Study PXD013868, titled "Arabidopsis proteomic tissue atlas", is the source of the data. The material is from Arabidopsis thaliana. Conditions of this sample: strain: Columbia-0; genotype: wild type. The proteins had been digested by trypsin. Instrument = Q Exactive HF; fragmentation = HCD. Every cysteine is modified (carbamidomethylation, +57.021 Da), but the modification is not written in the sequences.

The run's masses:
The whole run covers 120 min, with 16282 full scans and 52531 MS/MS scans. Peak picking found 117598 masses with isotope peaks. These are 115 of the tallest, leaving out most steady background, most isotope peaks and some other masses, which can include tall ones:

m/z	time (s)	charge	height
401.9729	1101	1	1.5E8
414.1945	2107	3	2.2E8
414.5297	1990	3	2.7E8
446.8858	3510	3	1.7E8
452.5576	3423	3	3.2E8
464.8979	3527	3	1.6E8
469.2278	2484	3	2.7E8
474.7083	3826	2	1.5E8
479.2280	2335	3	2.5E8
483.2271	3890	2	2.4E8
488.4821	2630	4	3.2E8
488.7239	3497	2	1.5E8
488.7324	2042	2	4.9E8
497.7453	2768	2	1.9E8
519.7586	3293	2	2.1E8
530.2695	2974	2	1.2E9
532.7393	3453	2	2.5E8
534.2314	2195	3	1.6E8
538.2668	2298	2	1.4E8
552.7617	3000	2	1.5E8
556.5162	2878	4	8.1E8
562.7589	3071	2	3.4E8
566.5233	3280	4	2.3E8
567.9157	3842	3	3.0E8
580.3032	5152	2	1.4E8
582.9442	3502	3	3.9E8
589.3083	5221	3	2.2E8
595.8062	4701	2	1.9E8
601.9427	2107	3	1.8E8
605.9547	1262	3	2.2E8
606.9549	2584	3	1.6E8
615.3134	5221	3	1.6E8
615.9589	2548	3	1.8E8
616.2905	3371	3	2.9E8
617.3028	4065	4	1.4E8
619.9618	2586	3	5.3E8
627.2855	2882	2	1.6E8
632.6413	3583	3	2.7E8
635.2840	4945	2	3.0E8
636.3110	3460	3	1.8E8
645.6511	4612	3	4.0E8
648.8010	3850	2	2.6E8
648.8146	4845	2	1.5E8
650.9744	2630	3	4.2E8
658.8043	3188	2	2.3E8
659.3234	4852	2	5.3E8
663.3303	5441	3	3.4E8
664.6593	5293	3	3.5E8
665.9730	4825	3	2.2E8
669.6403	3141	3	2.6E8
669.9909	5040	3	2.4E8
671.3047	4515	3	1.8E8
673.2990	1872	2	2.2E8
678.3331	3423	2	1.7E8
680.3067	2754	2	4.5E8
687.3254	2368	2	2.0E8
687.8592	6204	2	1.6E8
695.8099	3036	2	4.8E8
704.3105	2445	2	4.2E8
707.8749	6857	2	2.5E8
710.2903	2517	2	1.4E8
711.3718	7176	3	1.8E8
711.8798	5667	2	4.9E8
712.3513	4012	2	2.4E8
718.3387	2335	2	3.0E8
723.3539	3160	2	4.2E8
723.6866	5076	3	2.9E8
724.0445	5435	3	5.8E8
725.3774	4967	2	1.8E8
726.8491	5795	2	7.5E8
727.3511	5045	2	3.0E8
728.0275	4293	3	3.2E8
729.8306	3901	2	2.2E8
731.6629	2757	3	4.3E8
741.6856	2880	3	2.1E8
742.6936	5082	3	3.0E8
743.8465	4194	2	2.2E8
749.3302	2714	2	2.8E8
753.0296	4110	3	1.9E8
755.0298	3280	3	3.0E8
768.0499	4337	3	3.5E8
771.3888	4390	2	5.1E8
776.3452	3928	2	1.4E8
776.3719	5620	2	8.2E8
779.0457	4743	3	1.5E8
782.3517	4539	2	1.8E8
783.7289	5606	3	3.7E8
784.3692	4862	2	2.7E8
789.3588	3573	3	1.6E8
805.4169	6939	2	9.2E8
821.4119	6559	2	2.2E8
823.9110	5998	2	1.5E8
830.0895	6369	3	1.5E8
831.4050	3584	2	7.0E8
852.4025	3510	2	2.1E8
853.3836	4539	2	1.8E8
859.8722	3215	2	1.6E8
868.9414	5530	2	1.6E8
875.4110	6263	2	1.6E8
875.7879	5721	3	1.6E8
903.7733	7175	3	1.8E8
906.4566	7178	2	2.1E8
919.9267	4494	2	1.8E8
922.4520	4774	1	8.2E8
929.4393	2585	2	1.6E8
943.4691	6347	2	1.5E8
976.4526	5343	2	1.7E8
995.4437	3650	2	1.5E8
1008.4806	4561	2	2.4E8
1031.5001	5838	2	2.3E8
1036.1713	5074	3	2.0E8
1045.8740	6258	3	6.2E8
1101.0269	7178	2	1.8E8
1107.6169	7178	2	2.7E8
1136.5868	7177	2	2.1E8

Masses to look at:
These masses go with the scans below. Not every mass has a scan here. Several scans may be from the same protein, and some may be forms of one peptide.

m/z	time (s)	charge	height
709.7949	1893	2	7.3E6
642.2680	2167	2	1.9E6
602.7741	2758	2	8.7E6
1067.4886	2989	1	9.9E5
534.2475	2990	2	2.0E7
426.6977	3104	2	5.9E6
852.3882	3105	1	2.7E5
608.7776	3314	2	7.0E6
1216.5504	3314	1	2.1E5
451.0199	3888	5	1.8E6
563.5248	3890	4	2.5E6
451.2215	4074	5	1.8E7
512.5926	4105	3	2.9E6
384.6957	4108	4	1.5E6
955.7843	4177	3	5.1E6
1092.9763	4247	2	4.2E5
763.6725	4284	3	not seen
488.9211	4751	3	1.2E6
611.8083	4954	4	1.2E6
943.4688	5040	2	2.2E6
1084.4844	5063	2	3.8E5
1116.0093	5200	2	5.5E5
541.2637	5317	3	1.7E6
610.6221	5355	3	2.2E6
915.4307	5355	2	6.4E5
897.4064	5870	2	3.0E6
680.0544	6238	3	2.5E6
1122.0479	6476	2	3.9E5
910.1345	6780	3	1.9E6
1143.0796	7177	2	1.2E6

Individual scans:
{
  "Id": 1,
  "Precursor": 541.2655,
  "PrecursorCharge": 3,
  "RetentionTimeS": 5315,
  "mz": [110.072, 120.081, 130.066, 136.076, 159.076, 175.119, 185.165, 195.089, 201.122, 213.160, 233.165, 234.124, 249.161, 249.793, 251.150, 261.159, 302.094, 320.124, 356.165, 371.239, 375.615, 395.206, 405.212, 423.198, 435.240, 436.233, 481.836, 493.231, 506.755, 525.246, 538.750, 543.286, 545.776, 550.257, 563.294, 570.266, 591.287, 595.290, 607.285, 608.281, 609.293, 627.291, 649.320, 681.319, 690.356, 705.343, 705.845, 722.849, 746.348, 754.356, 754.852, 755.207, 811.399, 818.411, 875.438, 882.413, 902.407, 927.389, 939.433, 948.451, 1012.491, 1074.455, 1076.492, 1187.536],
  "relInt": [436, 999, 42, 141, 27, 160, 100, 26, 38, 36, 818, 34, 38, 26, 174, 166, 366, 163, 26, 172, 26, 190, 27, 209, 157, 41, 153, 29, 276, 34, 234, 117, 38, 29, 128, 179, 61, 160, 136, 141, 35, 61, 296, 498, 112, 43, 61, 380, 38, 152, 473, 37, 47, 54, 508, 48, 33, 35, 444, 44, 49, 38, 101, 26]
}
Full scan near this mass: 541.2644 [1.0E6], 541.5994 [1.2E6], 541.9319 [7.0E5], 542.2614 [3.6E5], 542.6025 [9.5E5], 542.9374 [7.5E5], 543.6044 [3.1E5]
Best candidate: IFGDLHGQFGDLM[Oxidation]R (confidence 99%)
Explained peaks: 110.07: imm. H, 120.08: imm. F, 175.12: y_1, 195.09: internal HG, 233.17: a_2, 251.15: internal LH, 261.16: b_2, 320.12: internal FGD, 371.24: y_3-CH4SO, 423.20: internal GDLH, 435.24: y_3, 436.23: internal LHGQ, 538.75: y_9²⁺, 543.29: y_5-CH4SO, 550.26: y_4, 563.29: y_10-CH4SO²⁺, 595.29: y_10²⁺, 607.29: y_5, 649.32: y_12-CH4SO²⁺, 681.32: y_12²⁺, 690.36: y_6-CH4SO, 722.85: y_13-CH4SO²⁺, 754.36: y_6, 754.85: y_13²⁺, 818.41: y_7-CH4SO, 875.44: y_8-CH4SO, 882.41: y_7, 939.43: y_8, 1012.49: y_9-CH4SO, 1076.49: y_9, 1187.54: b_11

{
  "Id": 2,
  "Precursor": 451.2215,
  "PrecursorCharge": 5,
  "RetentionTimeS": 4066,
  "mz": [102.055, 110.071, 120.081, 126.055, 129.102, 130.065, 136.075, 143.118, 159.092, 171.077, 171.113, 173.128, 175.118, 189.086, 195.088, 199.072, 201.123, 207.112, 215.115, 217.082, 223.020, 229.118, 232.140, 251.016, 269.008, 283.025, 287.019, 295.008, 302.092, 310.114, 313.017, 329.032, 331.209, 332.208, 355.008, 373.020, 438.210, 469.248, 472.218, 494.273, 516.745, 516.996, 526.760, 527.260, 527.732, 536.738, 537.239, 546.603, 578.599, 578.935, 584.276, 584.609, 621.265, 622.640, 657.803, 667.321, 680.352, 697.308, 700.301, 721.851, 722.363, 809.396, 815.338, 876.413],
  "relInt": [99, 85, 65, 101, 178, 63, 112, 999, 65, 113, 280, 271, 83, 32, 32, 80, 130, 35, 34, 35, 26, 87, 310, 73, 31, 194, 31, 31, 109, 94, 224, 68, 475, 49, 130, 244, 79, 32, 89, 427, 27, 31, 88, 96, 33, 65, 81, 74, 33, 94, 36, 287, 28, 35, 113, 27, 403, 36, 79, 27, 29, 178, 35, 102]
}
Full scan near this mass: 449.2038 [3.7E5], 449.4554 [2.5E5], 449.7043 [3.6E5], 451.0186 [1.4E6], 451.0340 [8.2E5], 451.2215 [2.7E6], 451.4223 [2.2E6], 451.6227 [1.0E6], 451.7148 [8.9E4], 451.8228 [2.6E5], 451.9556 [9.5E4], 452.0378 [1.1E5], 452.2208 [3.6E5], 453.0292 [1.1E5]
Best candidate: AVESLN[Deamidated]GHKFDDKEWYVGR via the M+1 peak (confidence 90%)
Explained peaks: 102.06: imm. E, 110.07: imm. H, 120.08: imm. F, 136.08: imm. Y, 143.12: a_2, 159.09: imm. W, 171.11: b_2, 173.13: internal SL-CO, 175.12: y_1, 189.09: internal ES-CO, 195.09: internal GH, 199.07: internal ES-H2O, 201.12: internal SL, 215.12: y_2-NH3, 217.08: internal ES, 229.12: internal VE, 232.14: y_2, 310.11: internal N[Deamidated]GH, 331.21: y_3, 438.21: internal N[Deamidated]GHK, 494.27: y_4, 526.76: y_8²⁺, 527.26: y_12³⁺, 584.28: y_9²⁺, 584.61: y_14³⁺, 657.80: b_12²⁺, 680.35: y_5, 721.85: b_13²⁺, 809.40: y_6, 876.41: y_14²⁺

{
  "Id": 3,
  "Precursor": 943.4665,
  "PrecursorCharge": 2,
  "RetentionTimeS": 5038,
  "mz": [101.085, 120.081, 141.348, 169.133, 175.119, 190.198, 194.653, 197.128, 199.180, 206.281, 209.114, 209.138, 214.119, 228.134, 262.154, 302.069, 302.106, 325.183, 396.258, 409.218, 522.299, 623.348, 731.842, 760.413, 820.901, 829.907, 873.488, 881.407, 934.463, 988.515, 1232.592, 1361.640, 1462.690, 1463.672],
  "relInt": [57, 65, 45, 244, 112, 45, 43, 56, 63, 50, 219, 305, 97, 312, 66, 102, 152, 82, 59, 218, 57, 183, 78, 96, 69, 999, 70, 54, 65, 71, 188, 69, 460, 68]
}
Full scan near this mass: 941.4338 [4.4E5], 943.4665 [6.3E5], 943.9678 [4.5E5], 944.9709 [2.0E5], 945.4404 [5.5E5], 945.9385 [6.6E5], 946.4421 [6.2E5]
Best candidate: LNPVTEDEDLHTIFSR (confidence 99%)
Explained peaks: 120.08: imm. F, 169.13: internal PV-CO, 175.12: y_1, 197.13: internal PV, 228.13: b_2, 262.15: y_2, 325.18: b_3, 409.22: y_3, 522.30: y_4, 623.35: y_5, 731.84: y_12²⁺, 760.41: y_6, 820.90: y_14-H2O²⁺, 829.91: y_14²⁺, 873.49: y_7, 934.46: precursor-H2O²⁺, 988.52: y_8, 1232.59: y_10, 1361.64: y_11, 1462.69: y_12

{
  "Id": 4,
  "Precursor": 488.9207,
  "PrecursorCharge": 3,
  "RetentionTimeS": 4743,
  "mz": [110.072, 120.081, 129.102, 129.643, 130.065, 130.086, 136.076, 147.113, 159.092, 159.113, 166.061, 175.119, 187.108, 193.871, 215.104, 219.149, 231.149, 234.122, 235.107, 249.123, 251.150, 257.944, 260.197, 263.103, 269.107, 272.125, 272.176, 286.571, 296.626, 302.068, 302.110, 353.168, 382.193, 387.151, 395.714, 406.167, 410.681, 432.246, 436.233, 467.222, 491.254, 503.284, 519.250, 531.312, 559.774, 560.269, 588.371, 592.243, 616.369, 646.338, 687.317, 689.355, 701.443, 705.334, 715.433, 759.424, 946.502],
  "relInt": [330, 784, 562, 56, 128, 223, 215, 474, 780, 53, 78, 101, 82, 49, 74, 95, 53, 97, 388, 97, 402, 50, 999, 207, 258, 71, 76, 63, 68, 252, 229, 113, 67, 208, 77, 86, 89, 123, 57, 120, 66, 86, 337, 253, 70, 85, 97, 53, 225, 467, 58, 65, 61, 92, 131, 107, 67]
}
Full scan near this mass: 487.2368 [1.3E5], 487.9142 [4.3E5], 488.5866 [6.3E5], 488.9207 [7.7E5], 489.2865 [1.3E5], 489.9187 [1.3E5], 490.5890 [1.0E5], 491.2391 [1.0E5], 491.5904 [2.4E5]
Best candidate: LHMHWIDVGDLK via the M+1 peak (confidence 99%)
Explained peaks: 110.07: imm. H, 129.10: y_1-H2O, 130.09: y_1-NH3, 147.11: y_1, 159.09: imm. W, 187.11: internal DV-CO, 215.10: internal DV, 251.15: b_2, 260.20: y_2, 269.11: internal HM, 272.13: internal DVG, 353.17: b_5²⁺, 382.19: b_3, 387.15: internal DVGD, 406.17: internal HMH, 432.25: y_4, 467.22: b_7²⁺, 491.25: a_4, 519.25: b_4, 531.31: y_5, 592.24: internal HMHW, 646.34: y_6, 687.32: b_5-H2O, 705.33: b_5, 759.42: y_7

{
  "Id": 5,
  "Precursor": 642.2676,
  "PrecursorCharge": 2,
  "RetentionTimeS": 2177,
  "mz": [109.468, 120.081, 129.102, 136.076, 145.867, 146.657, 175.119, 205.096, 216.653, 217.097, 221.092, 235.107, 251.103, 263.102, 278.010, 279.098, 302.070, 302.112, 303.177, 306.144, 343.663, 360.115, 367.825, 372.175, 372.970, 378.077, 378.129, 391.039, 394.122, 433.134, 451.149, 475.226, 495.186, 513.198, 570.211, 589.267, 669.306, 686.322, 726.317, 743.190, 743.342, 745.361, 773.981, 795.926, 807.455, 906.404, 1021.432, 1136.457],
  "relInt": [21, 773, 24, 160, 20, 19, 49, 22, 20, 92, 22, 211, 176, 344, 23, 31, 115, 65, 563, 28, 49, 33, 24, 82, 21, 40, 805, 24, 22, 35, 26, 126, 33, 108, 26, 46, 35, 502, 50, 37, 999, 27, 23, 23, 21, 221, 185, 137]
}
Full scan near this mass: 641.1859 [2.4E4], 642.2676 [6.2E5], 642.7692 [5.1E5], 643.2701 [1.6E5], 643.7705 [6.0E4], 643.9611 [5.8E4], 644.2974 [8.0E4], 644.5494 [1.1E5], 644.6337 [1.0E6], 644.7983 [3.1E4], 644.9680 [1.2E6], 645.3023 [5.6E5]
Best candidate: FDDYGPNGDQR (confidence 99%)
Explained peaks: 120.08: imm. F, 136.08: imm. Y, 175.12: y_1, 221.09: internal YG, 235.11: a_2, 251.10: internal DY-CO, 263.10: b_2, 279.10: internal DY, 303.18: y_2, 343.66: y_6²⁺, 360.12: b_3-H2O, 372.18: y_7²⁺, 378.13: b_3, 394.12: internal DDY, 451.15: internal DDYG, 475.23: y_4, 589.27: y_5, 686.32: y_6, 726.32: y_7-NH3, 743.34: y_7, 906.40: y_8, 1021.43: y_9, 1136.46: y_10

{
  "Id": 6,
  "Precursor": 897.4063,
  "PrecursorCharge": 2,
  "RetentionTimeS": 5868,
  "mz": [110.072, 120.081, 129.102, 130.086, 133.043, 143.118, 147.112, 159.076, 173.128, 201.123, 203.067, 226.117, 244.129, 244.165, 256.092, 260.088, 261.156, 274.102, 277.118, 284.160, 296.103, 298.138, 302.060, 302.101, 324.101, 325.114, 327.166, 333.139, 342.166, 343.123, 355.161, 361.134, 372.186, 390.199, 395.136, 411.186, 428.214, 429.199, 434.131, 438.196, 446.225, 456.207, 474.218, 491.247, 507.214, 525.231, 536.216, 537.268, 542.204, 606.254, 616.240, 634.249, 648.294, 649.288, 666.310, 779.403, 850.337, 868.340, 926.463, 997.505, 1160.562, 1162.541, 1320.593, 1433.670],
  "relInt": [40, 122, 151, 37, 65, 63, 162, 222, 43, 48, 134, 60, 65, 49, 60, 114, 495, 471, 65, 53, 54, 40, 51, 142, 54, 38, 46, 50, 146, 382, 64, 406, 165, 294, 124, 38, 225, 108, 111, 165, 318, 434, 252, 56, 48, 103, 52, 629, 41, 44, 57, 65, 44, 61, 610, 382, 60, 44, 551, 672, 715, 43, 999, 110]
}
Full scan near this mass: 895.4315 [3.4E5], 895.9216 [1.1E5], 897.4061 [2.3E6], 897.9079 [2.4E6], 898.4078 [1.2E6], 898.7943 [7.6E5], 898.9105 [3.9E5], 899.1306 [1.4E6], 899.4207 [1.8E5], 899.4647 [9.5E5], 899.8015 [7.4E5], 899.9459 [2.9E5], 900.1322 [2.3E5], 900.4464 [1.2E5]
Best candidate: TGDSLCYAFIEFENK (confidence 99%)
Explained peaks: 120.08: imm. F, 129.10: y_1-H2O, 130.09: y_1-NH3, 133.04: imm. C(cam), 147.11: y_1, 159.08: b_2, 173.13: internal SL-CO, 201.12: internal SL, 203.07: internal DS, 244.13: y_2-NH3, 256.09: b_3-H2O, 260.09: internal GDS, 261.16: y_2, 274.10: b_3, 277.12: internal EF, 296.10: internal CY-CO, 324.10: internal CY, 333.14: a_4, 343.12: b_4-H2O, 361.13: b_4, 372.19: y_3-H2O, 390.20: y_3, 395.14: internal CYA, 446.23: a_5, 456.21: b_5-H2O, 474.22: b_5, 537.27: y_4, 542.20: internal CYAF, 606.25: a_6, 616.24: b_6-H2O, 634.25: b_6, 648.29: y_5-H2O, 649.29: y_5-NH3, 666.31: y_5, 779.40: y_6, 850.34: b_8-H2O, 868.34: b_8, 926.46: y_7, 997.51: y_8, 1160.56: y_9, 1320.59: y_10, 1433.67: y_11

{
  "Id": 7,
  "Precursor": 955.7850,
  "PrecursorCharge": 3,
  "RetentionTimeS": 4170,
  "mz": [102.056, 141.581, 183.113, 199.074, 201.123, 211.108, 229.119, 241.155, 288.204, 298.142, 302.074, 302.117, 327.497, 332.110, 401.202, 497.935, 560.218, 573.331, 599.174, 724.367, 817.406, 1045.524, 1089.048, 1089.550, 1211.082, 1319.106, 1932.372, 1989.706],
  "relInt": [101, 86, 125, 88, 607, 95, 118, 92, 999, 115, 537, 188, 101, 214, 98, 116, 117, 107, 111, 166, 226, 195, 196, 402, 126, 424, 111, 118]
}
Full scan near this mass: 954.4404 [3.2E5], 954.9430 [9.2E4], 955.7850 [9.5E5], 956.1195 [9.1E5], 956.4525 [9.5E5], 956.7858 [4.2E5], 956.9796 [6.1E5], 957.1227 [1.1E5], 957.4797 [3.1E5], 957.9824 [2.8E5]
Best candidate: EVSEDESSQQLSVNSVSDRTDGLDIR (confidence 90%)
Explained peaks: 102.06: a_1, 201.12: a_2, 211.11: b_2-H2O, 229.12: b_2, 288.20: y_2, 298.14: b_3-H2O, 332.11: internal SED, 560.22: b_5, 573.33: y_5, 724.37: y_13²⁺, 817.41: y_15²⁺, 1045.52: y_19²⁺, 1089.05: y_20²⁺, 1089.55: y_20²⁺ M+1, 1211.08: y_22²⁺, 1319.11: y_24²⁺

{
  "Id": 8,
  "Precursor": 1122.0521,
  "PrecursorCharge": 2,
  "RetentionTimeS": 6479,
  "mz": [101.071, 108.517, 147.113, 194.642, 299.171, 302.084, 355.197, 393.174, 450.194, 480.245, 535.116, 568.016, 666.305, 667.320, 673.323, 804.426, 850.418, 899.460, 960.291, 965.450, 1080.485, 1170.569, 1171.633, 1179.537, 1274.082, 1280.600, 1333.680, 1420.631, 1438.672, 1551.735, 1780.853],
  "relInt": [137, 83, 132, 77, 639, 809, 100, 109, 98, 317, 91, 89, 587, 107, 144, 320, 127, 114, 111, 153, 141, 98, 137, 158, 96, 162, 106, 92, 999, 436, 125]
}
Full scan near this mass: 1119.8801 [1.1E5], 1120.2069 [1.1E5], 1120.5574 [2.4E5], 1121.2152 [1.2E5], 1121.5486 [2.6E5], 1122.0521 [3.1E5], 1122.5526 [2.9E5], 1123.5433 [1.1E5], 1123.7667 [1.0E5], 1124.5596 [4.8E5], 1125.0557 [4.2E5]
Best candidate: LGQYTQLGTTVDDAIGEAFDK via the M+1 peak (confidence 99%)
Explained peaks: 101.07: imm. Q, 147.11: y_1, 299.17: b_3, 393.17: internal QYT, 480.25: y_4, 666.31: y_6, 673.32: b_6-H2O, 804.43: b_7, 850.42: y_8, 965.45: y_9, 1080.49: y_10, 1179.54: y_11, 1280.60: y_12, 1438.67: y_14, 1551.74: y_15, 1780.85: y_17

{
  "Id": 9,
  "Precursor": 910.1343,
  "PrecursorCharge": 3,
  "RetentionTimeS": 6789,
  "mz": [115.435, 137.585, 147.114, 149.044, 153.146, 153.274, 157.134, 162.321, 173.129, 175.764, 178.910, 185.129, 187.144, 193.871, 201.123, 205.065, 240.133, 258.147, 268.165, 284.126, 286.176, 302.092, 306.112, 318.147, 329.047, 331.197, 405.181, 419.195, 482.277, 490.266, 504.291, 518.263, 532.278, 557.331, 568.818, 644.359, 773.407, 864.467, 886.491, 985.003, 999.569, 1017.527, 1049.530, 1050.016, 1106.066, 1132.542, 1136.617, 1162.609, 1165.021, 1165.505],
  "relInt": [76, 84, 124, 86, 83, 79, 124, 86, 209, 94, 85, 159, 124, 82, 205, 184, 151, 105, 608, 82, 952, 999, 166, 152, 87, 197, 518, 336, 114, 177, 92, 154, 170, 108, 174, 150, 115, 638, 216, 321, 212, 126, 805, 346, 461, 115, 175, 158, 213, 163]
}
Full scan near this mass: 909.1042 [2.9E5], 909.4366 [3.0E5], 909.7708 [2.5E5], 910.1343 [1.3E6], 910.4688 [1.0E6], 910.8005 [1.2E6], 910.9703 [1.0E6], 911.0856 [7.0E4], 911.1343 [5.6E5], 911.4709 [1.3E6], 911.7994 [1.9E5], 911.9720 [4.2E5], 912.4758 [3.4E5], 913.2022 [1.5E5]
Best candidate: VTGM[Oxidation]LLEM[Oxidation]DQTEVLHLLESPEALK (confidence 99%)
Explained peaks: 147.11: y_1, 173.13: a_2, 201.12: b_2, 240.13: b_3-H2O, 258.15: b_3, 306.11: internal TGM[Oxidation], 318.15: internal GM[Oxidation]L, 405.18: b_4, 419.20: internal TGM[Oxidation]L, 518.26: b_5, 557.33: y_5, 568.82: y_10²⁺, 644.36: y_6, 773.41: y_7, 886.49: y_8, 985.00: y_17²⁺, 999.57: y_9, 1017.53: y_18-CH4SO²⁺, 1049.53: y_18²⁺, 1106.07: y_19²⁺, 1136.62: y_10, 1162.61: y_20²⁺

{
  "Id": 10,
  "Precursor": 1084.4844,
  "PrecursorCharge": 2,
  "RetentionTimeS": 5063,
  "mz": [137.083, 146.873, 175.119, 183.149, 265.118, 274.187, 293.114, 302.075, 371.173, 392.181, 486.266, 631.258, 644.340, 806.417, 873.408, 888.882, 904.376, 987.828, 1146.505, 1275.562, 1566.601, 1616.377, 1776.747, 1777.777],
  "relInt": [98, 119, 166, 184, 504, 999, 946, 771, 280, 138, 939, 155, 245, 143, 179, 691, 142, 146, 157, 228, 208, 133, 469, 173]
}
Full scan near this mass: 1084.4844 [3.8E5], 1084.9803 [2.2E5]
Best candidate: EYVPLCMECLNDGTPDVR (confidence 90%)
Explained peaks: 175.12: y_1, 265.12: a_2, 274.19: y_2, 293.11: b_2, 371.17: internal PLC, 392.18: b_3, 486.27: y_4, 631.26: internal PLCME, 644.34: y_6, 873.41: y_8, 888.88: y_15²⁺, 1146.51: y_10, 1275.56: y_11, 1776.75: y_15

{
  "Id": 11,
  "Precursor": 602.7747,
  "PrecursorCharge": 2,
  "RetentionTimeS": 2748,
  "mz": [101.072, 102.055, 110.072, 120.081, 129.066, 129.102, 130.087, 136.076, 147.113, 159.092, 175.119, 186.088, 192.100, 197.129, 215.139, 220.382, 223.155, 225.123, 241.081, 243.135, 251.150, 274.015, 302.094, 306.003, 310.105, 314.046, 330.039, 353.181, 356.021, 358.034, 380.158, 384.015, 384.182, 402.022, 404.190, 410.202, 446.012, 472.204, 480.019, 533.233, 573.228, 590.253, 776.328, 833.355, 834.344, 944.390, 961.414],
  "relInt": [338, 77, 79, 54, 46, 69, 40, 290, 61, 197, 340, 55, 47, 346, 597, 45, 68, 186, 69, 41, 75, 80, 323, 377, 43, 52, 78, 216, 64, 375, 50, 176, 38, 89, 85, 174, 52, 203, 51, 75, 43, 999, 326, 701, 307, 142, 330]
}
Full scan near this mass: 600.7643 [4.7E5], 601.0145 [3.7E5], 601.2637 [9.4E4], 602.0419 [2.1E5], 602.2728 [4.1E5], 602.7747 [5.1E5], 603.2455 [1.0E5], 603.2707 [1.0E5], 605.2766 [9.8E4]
Best candidate: EIQGWGENDR via the M+1 peak (confidence 99%)
Explained peaks: 101.07: imm. Q, 102.06: a_1, 159.09: imm. W, 175.12: y_1, 186.09: internal QG, 215.14: a_2, 225.12: b_2-H2O, 243.14: b_2, 353.18: b_3-H2O, 380.16: y_6-NH3²⁺, 404.19: y_3, 410.20: b_4-H2O, 472.20: y_8-H2O²⁺, 533.23: y_4, 573.23: y_5-NH3, 590.25: y_5, 776.33: y_6, 833.36: y_7, 944.39: y_8-NH3, 961.41: y_8

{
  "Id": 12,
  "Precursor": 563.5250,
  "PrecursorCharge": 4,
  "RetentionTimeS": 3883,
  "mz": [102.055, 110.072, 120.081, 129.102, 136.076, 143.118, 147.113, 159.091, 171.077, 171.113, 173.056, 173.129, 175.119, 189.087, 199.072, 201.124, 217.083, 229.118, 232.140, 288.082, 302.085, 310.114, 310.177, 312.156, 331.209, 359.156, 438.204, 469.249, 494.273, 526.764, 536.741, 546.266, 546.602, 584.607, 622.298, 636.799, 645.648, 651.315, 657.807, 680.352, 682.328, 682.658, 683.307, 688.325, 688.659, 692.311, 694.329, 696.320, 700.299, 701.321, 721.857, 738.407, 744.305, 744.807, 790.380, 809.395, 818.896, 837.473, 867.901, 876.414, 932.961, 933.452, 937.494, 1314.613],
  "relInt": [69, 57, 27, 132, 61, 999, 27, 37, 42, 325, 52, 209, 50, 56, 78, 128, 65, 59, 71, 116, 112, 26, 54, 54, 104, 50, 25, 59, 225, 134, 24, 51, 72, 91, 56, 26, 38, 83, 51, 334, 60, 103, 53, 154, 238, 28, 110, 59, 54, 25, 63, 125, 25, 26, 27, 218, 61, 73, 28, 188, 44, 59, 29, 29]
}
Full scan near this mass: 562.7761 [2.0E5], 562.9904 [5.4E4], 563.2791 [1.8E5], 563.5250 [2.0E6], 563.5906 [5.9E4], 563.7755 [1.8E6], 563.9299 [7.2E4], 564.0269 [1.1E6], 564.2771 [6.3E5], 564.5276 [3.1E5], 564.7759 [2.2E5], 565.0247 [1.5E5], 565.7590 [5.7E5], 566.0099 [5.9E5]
Best candidate: AVESLN[Deamidated]GHKFDDKEWYVGR (confidence 99%)
Explained peaks: 102.06: imm. E, 110.07: imm. H, 120.08: imm. F, 136.08: imm. Y, 143.12: a_2, 159.09: imm. W, 171.11: b_2, 173.06: internal N[Deamidated]G, 173.13: internal SL-CO, 175.12: y_1, 189.09: internal ES-CO, 199.07: internal ES-H2O, 201.12: internal SL, 217.08: internal ES, 229.12: internal VE, 232.14: y_2, 310.11: internal N[Deamidated]GH, 331.21: y_3, 359.16: internal DDK, 469.25: b_9²⁺, 494.27: y_4, 526.76: y_8²⁺, 546.27: y_13³⁺, 546.60: y_13³⁺ M+1, 584.61: y_14³⁺, 622.30: y_15³⁺, 651.32: y_16³⁺, 657.81: b_12²⁺, 680.35: y_5, 694.33: y_17³⁺, 721.86: b_13²⁺, 790.38: y_12²⁺, 809.40: y_6, 818.90: y_13²⁺, 867.90: y_14-NH3²⁺, 876.41: y_14²⁺, 932.96: y_15²⁺, 937.49: y_7, 1314.61: b_12

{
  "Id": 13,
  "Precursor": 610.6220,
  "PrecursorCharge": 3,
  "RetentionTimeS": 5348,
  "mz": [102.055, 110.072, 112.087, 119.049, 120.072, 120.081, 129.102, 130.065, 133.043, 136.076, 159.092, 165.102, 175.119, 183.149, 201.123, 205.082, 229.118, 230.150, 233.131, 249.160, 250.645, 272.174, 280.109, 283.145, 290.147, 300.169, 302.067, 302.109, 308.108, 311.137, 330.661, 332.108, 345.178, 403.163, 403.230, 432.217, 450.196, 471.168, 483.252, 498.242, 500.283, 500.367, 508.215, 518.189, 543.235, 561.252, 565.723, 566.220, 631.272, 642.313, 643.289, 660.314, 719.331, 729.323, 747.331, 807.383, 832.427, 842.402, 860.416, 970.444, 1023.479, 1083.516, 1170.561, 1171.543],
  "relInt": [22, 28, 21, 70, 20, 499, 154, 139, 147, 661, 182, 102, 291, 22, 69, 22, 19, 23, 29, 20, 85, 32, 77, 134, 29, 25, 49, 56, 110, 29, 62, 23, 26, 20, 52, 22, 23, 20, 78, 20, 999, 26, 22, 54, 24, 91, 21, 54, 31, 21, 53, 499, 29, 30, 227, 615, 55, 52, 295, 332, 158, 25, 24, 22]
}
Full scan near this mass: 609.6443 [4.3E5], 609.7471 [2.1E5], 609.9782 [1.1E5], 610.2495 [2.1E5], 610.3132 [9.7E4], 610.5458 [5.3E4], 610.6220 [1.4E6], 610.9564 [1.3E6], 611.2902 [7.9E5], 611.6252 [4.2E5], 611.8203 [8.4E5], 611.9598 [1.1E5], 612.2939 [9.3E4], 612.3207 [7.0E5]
Best candidate: TKDSEWLYFCPLDR (confidence 99%)
Explained peaks: 102.06: imm. E, 112.09: imm. R-NH3, 120.08: imm. F, 133.04: imm. C(cam), 136.08: imm. Y, 159.09: imm. W, 175.12: y_1, 201.12: internal LD-CO, 229.12: internal LD, 230.15: b_2, 250.65: y_4²⁺, 272.17: internal WL-CO, 280.11: internal FC-CO, 283.15: internal YF-CO, 290.15: y_2, 300.17: internal WL, 308.11: internal FC, 311.14: internal YF, 330.66: y_5²⁺, 332.11: internal DSE, 345.18: b_3, 403.16: internal SEW, 403.23: y_3, 471.17: internal YFC, 483.25: y_4-NH3, 500.28: y_4, 518.19: internal DSEW, 561.25: b_5, 643.29: y_5-NH3, 660.31: y_5, 719.33: a_6, 729.32: b_6-H2O, 747.33: b_6, 807.38: y_6, 842.40: b_7-H2O, 860.42: b_7, 970.44: y_7, 1023.48: b_8

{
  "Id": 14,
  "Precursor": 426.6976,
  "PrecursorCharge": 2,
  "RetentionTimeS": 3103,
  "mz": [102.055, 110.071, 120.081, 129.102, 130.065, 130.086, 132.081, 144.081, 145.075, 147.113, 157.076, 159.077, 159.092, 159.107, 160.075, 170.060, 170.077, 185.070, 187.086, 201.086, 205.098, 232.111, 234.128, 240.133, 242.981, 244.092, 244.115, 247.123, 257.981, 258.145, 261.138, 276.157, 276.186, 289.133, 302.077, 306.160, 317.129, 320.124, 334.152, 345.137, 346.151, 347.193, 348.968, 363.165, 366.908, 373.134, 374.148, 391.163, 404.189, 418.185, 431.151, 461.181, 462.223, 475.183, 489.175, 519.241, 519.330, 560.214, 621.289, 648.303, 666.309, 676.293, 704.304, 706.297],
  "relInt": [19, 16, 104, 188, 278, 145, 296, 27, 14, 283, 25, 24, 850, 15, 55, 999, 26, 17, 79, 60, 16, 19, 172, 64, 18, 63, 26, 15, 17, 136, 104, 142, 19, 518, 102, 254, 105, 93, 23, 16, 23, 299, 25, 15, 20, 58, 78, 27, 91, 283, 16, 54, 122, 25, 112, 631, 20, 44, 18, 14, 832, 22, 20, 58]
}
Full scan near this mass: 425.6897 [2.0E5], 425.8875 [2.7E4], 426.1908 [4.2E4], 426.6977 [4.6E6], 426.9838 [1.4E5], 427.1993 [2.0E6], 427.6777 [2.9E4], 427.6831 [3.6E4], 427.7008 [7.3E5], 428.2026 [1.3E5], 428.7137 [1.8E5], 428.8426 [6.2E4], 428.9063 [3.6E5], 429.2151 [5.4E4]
Best candidate: WFGDAEK (confidence 98%)
Explained peaks: 102.06: imm. E, 120.08: imm. F, 129.10: y_1-H2O, 130.09: y_1-NH3, 147.11: y_1, 159.09: imm. W, 201.09: internal AE, 205.10: internal FG, 244.09: internal GDA, 258.15: y_2-H2O, 276.16: y_2, 306.16: a_2, 320.12: internal FGD, 334.15: b_2, 347.19: y_3, 373.13: internal GDAE, 391.16: internal FGDA, 418.19: precursor-NH3²⁺, 462.22: y_4, 519.24: y_5, 648.30: y_6-H2O, 666.31: y_6

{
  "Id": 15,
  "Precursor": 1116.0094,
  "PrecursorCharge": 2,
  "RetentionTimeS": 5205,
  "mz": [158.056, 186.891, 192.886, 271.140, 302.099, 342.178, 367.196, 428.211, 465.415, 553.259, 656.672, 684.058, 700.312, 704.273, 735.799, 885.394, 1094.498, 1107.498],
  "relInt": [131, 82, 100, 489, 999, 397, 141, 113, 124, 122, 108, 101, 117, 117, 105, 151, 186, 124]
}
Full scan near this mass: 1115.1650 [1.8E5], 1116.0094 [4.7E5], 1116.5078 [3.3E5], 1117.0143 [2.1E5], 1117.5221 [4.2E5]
Best candidate: [Carbamyl]-NLAESTTDDDLKNAFGEYGK (confidence 40%)
Explained peaks: 158.06: b_1, 271.14: b_2, 342.18: b_3, 367.20: y_3, 553.26: y_5, 885.39: y_8, 1107.50: precursor-NH3²⁺

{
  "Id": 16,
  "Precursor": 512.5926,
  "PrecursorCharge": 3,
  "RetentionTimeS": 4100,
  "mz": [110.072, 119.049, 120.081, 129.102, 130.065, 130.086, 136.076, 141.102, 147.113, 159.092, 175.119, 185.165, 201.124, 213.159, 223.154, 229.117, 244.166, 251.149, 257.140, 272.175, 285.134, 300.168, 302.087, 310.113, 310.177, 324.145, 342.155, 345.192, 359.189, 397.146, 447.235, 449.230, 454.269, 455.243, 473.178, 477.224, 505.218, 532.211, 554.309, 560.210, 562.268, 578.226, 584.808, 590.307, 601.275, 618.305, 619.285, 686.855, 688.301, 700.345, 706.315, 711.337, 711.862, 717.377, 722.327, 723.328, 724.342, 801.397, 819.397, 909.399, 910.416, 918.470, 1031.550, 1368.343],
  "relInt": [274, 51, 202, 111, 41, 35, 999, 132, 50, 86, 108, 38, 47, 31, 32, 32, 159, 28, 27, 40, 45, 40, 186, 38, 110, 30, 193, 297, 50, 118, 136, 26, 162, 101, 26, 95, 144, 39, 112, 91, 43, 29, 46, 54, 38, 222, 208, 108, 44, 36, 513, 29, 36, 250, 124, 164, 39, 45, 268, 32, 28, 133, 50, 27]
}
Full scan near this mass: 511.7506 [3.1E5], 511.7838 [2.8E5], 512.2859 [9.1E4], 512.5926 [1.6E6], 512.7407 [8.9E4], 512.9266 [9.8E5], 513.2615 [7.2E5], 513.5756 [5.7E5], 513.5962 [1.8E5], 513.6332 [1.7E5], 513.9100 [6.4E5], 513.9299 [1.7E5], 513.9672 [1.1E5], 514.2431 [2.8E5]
Best candidate: YGFHLVLSGDHYK (confidence 99%)
Explained peaks: 110.07: imm. H, 120.08: imm. F, 129.10: y_1-H2O, 130.09: y_1-NH3, 136.08: imm. Y, 147.11: y_1, 185.17: internal LV-CO, 201.12: internal LS, 213.16: internal LV, 223.15: internal HL-CO, 251.15: internal HL, 257.14: internal FH-CO, 285.13: internal FH, 310.11: internal GDH, 310.18: y_2, 342.16: internal GFH, 359.19: b_6²⁺, 397.15: internal SGDH, 447.24: y_3, 455.24: internal GFHL, 473.18: internal GDHY, 477.22: a_4, 505.22: b_4, 562.27: y_4, 584.81: y_10²⁺, 590.31: a_5, 601.28: y_5-H2O, 618.31: b_5, 619.29: y_5, 686.86: y_12²⁺, 688.30: y_6-H2O, 706.32: y_6, 717.38: b_6, 801.40: y_7-H2O, 819.40: y_7, 918.47: y_8, 1031.55: y_9

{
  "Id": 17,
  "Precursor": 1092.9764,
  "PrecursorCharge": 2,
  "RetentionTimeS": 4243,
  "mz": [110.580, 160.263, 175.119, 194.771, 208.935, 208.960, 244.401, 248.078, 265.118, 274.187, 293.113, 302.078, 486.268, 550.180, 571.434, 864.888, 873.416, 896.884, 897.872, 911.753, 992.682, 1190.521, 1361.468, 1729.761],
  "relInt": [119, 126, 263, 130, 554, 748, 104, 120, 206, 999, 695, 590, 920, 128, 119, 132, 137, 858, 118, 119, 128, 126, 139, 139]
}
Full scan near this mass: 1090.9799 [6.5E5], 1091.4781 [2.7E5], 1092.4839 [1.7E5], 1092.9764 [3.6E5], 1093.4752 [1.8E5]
Best candidate: EYVPLCM[Oxidation]ECLNDGTPDVR via the M+1 peak (confidence 90%)
Explained peaks: 175.12: y_1, 265.12: a_2, 274.19: y_2, 293.11: b_2, 486.27: y_4, 864.89: y_15-CH4SO²⁺, 896.88: y_15²⁺

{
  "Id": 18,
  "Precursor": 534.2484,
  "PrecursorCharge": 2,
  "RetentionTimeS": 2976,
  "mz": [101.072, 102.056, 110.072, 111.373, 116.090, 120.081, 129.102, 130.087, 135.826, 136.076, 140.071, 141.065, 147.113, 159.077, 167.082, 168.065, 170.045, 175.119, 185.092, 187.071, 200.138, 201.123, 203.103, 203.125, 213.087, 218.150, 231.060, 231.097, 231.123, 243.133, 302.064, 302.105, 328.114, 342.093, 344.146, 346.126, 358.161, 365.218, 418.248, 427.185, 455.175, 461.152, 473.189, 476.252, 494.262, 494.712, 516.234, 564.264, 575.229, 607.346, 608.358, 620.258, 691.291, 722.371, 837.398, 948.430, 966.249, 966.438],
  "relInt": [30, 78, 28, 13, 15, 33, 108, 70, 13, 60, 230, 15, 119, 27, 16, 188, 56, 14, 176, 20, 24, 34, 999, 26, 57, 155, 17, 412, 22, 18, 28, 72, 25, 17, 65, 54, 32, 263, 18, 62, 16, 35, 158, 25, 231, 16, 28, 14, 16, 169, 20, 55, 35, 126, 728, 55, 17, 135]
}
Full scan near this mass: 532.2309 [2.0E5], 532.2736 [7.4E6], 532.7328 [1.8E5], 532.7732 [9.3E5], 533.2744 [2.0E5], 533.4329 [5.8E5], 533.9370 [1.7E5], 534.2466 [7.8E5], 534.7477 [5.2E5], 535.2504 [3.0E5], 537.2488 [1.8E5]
Best candidate: TEDDIEFAK (confidence 99%)
Explained peaks: 102.06: imm. E, 120.08: imm. F, 129.10: y_1-H2O, 130.09: y_1-NH3, 147.11: y_1, 200.14: y_2-H2O, 201.12: y_2-NH3, 203.10: a_2, 213.09: b_2-H2O, 218.15: y_2, 231.06: internal DD, 231.10: b_2, 243.13: internal IE, 328.11: b_3-H2O, 344.15: internal DDI, 346.13: b_3, 358.16: internal DIE, 365.22: y_3, 461.15: b_4, 473.19: internal EDDI, 476.25: y_4-H2O, 494.26: y_4, 607.35: y_5, 722.37: y_6, 837.40: y_7, 948.43: y_8-H2O, 966.44: y_8

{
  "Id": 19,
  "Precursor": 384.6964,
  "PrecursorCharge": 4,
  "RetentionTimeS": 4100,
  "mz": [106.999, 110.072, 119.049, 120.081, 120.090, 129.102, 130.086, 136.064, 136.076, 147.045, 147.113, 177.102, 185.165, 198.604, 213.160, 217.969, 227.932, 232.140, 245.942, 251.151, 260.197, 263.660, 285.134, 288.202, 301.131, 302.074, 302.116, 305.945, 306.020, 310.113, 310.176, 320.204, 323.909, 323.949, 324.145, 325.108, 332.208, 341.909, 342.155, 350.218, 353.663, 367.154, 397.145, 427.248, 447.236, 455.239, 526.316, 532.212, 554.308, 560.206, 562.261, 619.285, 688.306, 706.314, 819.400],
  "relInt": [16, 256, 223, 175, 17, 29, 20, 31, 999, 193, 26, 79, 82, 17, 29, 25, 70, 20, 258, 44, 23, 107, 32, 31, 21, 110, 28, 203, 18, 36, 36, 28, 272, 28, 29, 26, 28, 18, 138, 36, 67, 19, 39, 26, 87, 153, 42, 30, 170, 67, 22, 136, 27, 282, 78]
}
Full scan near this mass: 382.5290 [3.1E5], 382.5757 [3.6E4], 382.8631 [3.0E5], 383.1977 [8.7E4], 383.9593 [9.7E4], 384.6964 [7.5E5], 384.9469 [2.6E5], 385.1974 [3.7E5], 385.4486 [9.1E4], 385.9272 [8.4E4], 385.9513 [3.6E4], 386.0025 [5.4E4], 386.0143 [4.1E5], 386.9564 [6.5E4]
The same neutral mass as scan 16, in a different charge state and at about the same time. Recurring here: scan 16's y_1, y_2, y_3, y_4, y_5, y_6 and y_7.
Best candidate: YGFHLVLSGDHYK (confidence 99%)
Explained peaks: 110.07: imm. H, 120.08: imm. F, 129.10: y_1-H2O, 130.09: y_1-NH3, 136.08: imm. Y, 147.11: y_1, 185.17: internal LV-CO, 213.16: internal LV, 251.15: internal HL, 285.13: internal FH, 301.13: internal HY, 310.11: internal GDH, 310.18: y_2, 342.16: internal GFH, 350.22: internal HLV, 353.66: y_6²⁺, 397.15: internal SGDH, 447.24: y_3, 455.24: internal GFHL, 562.26: y_4, 619.29: y_5, 688.31: y_6-H2O, 706.31: y_6, 819.40: y_7

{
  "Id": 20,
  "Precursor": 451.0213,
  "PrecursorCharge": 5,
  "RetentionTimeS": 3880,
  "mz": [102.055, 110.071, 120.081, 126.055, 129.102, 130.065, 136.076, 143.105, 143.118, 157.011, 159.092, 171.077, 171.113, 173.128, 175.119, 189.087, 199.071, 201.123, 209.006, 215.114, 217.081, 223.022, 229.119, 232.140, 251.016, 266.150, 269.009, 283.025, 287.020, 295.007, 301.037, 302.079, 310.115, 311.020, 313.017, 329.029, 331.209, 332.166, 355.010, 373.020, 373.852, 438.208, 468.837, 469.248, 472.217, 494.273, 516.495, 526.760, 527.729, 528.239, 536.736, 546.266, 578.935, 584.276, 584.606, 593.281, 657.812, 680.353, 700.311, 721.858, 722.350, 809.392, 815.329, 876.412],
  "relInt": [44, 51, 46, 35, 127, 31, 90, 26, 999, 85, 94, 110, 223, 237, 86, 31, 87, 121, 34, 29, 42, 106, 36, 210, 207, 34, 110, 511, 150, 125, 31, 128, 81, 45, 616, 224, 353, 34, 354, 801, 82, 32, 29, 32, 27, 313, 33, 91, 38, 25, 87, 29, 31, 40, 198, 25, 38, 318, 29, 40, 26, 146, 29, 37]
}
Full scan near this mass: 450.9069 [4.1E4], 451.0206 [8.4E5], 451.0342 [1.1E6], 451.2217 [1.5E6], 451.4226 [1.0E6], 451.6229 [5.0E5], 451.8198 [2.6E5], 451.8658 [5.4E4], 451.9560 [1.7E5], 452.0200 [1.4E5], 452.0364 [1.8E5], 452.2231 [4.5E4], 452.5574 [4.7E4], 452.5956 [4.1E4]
The same neutral mass as scan 12, at another charge and at about the same time. The peaks in common include that scan's y_2, y_3, y_4, y_5, y_8²⁺, y_13³⁺, y_14²⁺ and y_14³⁺.
Best candidate: AVESLN[Deamidated]GHKFDDKEWYVGR (confidence 90%)
Explained peaks: 102.06: imm. E, 110.07: imm. H, 120.08: imm. F, 136.08: imm. Y, 143.12: a_2, 159.09: imm. W, 171.11: b_2, 173.13: internal SL-CO, 175.12: y_1, 189.09: internal ES-CO, 199.07: internal ES-H2O, 201.12: internal SL, 215.11: y_2-NH3, 217.08: internal ES, 229.12: internal VE, 232.14: y_2, 310.12: internal N[Deamidated]GH, 331.21: y_3, 332.17: y_5-NH3²⁺, 438.21: internal N[Deamidated]GHK, 469.25: b_9²⁺, 494.27: y_4, 526.76: y_8²⁺, 546.27: y_13³⁺, 584.28: y_9²⁺, 584.61: y_14³⁺, 657.81: b_12²⁺, 680.35: y_5, 721.86: b_13²⁺, 809.39: b_8, 876.41: y_14²⁺

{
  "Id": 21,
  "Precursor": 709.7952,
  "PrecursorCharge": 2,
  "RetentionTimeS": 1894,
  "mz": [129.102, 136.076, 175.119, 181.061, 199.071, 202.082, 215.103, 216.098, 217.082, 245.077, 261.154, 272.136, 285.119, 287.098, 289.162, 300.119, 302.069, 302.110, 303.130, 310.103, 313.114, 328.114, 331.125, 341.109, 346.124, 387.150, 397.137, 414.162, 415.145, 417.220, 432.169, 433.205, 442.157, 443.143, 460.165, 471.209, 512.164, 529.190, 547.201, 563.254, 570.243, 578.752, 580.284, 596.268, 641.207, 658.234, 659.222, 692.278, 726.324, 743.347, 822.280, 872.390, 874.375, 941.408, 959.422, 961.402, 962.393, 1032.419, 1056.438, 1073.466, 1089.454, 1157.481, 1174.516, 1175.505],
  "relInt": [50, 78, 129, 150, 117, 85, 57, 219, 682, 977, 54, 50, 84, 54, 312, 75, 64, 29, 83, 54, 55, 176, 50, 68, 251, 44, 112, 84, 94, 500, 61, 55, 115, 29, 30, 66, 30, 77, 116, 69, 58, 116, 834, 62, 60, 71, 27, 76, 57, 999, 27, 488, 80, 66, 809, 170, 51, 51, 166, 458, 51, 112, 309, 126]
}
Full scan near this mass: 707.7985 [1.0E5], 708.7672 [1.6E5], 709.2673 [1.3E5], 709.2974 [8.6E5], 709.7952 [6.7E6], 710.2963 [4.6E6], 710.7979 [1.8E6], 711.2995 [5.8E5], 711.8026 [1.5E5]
Best candidate: DETNSEYYQNR (confidence 99%)
Explained peaks: 136.08: imm. Y, 175.12: y_1, 202.08: internal NS, 216.10: internal TN, 217.08: a_2, 245.08: b_2, 272.14: y_2-NH3, 285.12: internal TNS-H2O, 289.16: y_2, 303.13: internal TNS, 313.11: internal NSE-H2O, 328.11: b_3-H2O, 331.13: internal NSE, 346.12: b_3, 417.22: y_3, 442.16: b_4-H2O, 443.14: b_4-NH3, 460.17: b_4, 471.21: y_7-H2O²⁺, 529.19: b_5-H2O, 547.20: b_5, 563.25: y_4-NH3, 578.75: y_9-H2O²⁺, 580.28: y_4, 658.23: b_6-H2O, 726.32: y_5-NH3, 743.35: y_5, 822.28: b_7-NH3, 872.39: y_6, 941.41: y_7-H2O, 959.42: y_7, 1056.44: y_8-NH3, 1073.47: y_8, 1157.48: y_9-NH3, 1174.52: y_9

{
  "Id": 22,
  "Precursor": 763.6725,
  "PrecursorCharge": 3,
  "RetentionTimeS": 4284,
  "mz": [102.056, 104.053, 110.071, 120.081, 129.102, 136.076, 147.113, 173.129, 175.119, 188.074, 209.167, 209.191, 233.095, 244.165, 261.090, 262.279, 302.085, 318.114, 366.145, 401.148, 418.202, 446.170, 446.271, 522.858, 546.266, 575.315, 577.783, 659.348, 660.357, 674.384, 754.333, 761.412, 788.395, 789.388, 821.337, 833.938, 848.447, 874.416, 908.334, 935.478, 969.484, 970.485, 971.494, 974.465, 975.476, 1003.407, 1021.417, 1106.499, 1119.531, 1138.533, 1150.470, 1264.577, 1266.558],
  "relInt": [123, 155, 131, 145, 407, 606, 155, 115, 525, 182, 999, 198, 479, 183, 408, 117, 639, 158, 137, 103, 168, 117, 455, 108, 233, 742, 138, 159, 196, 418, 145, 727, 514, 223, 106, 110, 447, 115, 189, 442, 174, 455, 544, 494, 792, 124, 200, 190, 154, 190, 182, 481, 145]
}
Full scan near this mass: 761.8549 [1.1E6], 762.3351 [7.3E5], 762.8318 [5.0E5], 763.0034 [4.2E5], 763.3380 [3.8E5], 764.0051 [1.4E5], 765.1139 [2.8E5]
Best candidate: SGCFHTMSIESDSSSVESAIR via the M+2 peak (confidence 99%)
Explained peaks: 102.06: imm. E, 104.05: imm. M, 110.07: imm. H, 120.08: imm. F, 175.12: y_1, 446.27: y_4, 575.32: y_5, 674.38: y_6, 761.41: y_7, 848.45: y_8, 908.33: b_8, 935.48: y_9, 1003.41: b_9-H2O, 1021.42: b_9, 1119.53: y_11-H2O, 1150.47: b_10

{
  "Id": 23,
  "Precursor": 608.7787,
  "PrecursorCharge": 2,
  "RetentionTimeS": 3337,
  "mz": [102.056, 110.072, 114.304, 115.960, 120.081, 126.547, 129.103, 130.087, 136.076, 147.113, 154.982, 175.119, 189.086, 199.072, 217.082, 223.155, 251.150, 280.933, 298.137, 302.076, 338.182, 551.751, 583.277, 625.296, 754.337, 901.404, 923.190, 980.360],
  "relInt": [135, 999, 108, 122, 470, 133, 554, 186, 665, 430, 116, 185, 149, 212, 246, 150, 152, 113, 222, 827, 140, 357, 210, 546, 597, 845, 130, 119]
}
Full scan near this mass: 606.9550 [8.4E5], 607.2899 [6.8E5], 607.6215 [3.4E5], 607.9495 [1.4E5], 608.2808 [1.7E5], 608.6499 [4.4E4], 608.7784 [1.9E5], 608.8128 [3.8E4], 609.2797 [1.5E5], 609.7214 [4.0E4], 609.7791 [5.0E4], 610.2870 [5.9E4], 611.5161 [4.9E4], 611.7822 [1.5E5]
Best candidate: DTVFEGTEYR (confidence 99%)
Explained peaks: 102.06: imm. E, 120.08: imm. F, 136.08: imm. Y, 175.12: y_1, 189.09: a_2, 199.07: b_2-H2O, 217.08: b_2, 298.14: b_3-H2O, 338.18: y_2, 625.30: y_5, 754.34: y_6, 901.40: y_7

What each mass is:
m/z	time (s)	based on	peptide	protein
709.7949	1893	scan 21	DETNSEYYQNR	PPI1
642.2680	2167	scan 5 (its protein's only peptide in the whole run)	FDDYGPNGDQR	At1g21000/F9H16_1 (Q93V70) (rests on one peptide)
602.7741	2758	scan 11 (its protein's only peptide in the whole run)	EIQGWGENDR via the M+1 peak	TOPP6 (rests on one peptide)
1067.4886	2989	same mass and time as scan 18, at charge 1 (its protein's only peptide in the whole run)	TEDDIEFAK	GEBPL (rests on one peptide)
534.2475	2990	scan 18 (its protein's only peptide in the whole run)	TEDDIEFAK	GEBPL (rests on one peptide)
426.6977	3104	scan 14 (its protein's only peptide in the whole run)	WFGDAEK	P-loop containing nucleoside triphosphate hydrolases superfamily protein (F4JCC9) (rests on one peptide)
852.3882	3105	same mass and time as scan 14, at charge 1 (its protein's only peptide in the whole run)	WFGDAEK	P-loop containing nucleoside triphosphate hydrolases superfamily protein (F4JCC9) (rests on one peptide)
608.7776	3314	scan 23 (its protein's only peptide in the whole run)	DTVFEGTEYR	UBC19 (or a close relative) (rests on one peptide)
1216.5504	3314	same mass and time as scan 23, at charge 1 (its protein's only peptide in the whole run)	DTVFEGTEYR	UBC19 (or a close relative) (rests on one peptide)
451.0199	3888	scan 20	AVESLN[Deamidated]GHKFDDKEWYVGR	PAB2
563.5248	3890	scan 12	AVESLN[Deamidated]GHKFDDKEWYVGR	PAB2
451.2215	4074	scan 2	AVESLN[Deamidated]GHKFDDKEWYVGR via the M+1 peak	PAB2
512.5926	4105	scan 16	YGFHLVLSGDHYK	TRAPPC8
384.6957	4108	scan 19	YGFHLVLSGDHYK	TRAPPC8
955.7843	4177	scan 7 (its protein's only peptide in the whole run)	EVSEDESSQQLSVNSVSDRTDGLDIR	APUM6 (rests on one peptide)
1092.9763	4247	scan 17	EYVPLCM[Oxidation]ECLNDGTPDVR via the M+1 peak	MOR1
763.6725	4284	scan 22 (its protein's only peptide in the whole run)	SGCFHTMSIESDSSSVESAIR via the M+2 peak	GMI1 (rests on one peptide)
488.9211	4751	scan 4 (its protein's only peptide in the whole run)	LHMHWIDVGDLK via the M+1 peak	P-loop containing nucleoside triphosphate hydrolases superfamily protein (F4JCC9) (rests on one peptide)
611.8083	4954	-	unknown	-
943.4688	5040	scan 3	LNPVTEDEDLHTIFSR	CYP59
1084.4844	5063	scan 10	EYVPLCMECLNDGTPDVR	MOR1
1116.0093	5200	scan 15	[Carbamyl]-NLAESTTDDDLKNAFGEYGK (only a guess)	PAB2, if the peptide is right
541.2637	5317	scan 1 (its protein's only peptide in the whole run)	IFGDLHGQFGDLM[Oxidation]R	BSL2 (or a close relative) (rests on one peptide)
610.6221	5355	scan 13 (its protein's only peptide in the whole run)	TKDSEWLYFCPLDR	NAC062 (rests on one peptide)
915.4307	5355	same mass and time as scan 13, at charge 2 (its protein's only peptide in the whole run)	TKDSEWLYFCPLDR	NAC062 (rests on one peptide)
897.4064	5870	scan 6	TGDSLCYAFIEFENK	CYP59
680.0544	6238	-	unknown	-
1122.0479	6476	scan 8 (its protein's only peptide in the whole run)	LGQYTQLGTTVDDAIGEAFDK via the M+1 peak	GCP1 (rests on one peptide)
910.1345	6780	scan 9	VTGM[Oxidation]LLEM[Oxidation]DQTEVLHLLESPEALK	PAB2 (or a close relative)
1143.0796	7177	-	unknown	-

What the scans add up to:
- Scans 2, 9, 12 and 20: 2 peptides of Polyadenylate-binding protein 2 (PAB2, P42731). These scans cover residues 271-289 and 578-601 of its 629 residues. 1 of the peptides could also come from a close relative. Scan 15 may belong here too.
- Scans 3 and 6: 2 peptides of Peptidyl-prolyl cis-trans isomerase CYP59 (CYP59, Q6Q151). These scans cover residues 250-265 and 280-294 of its 506 residues.
- Scans 4 and 14: 2 peptides of P-loop containing nucleoside triphosphate hydrolases superfamily protein (At3g19740, F4JCC9). These scans cover residues 423-434 and 779-785 of its 993 residues.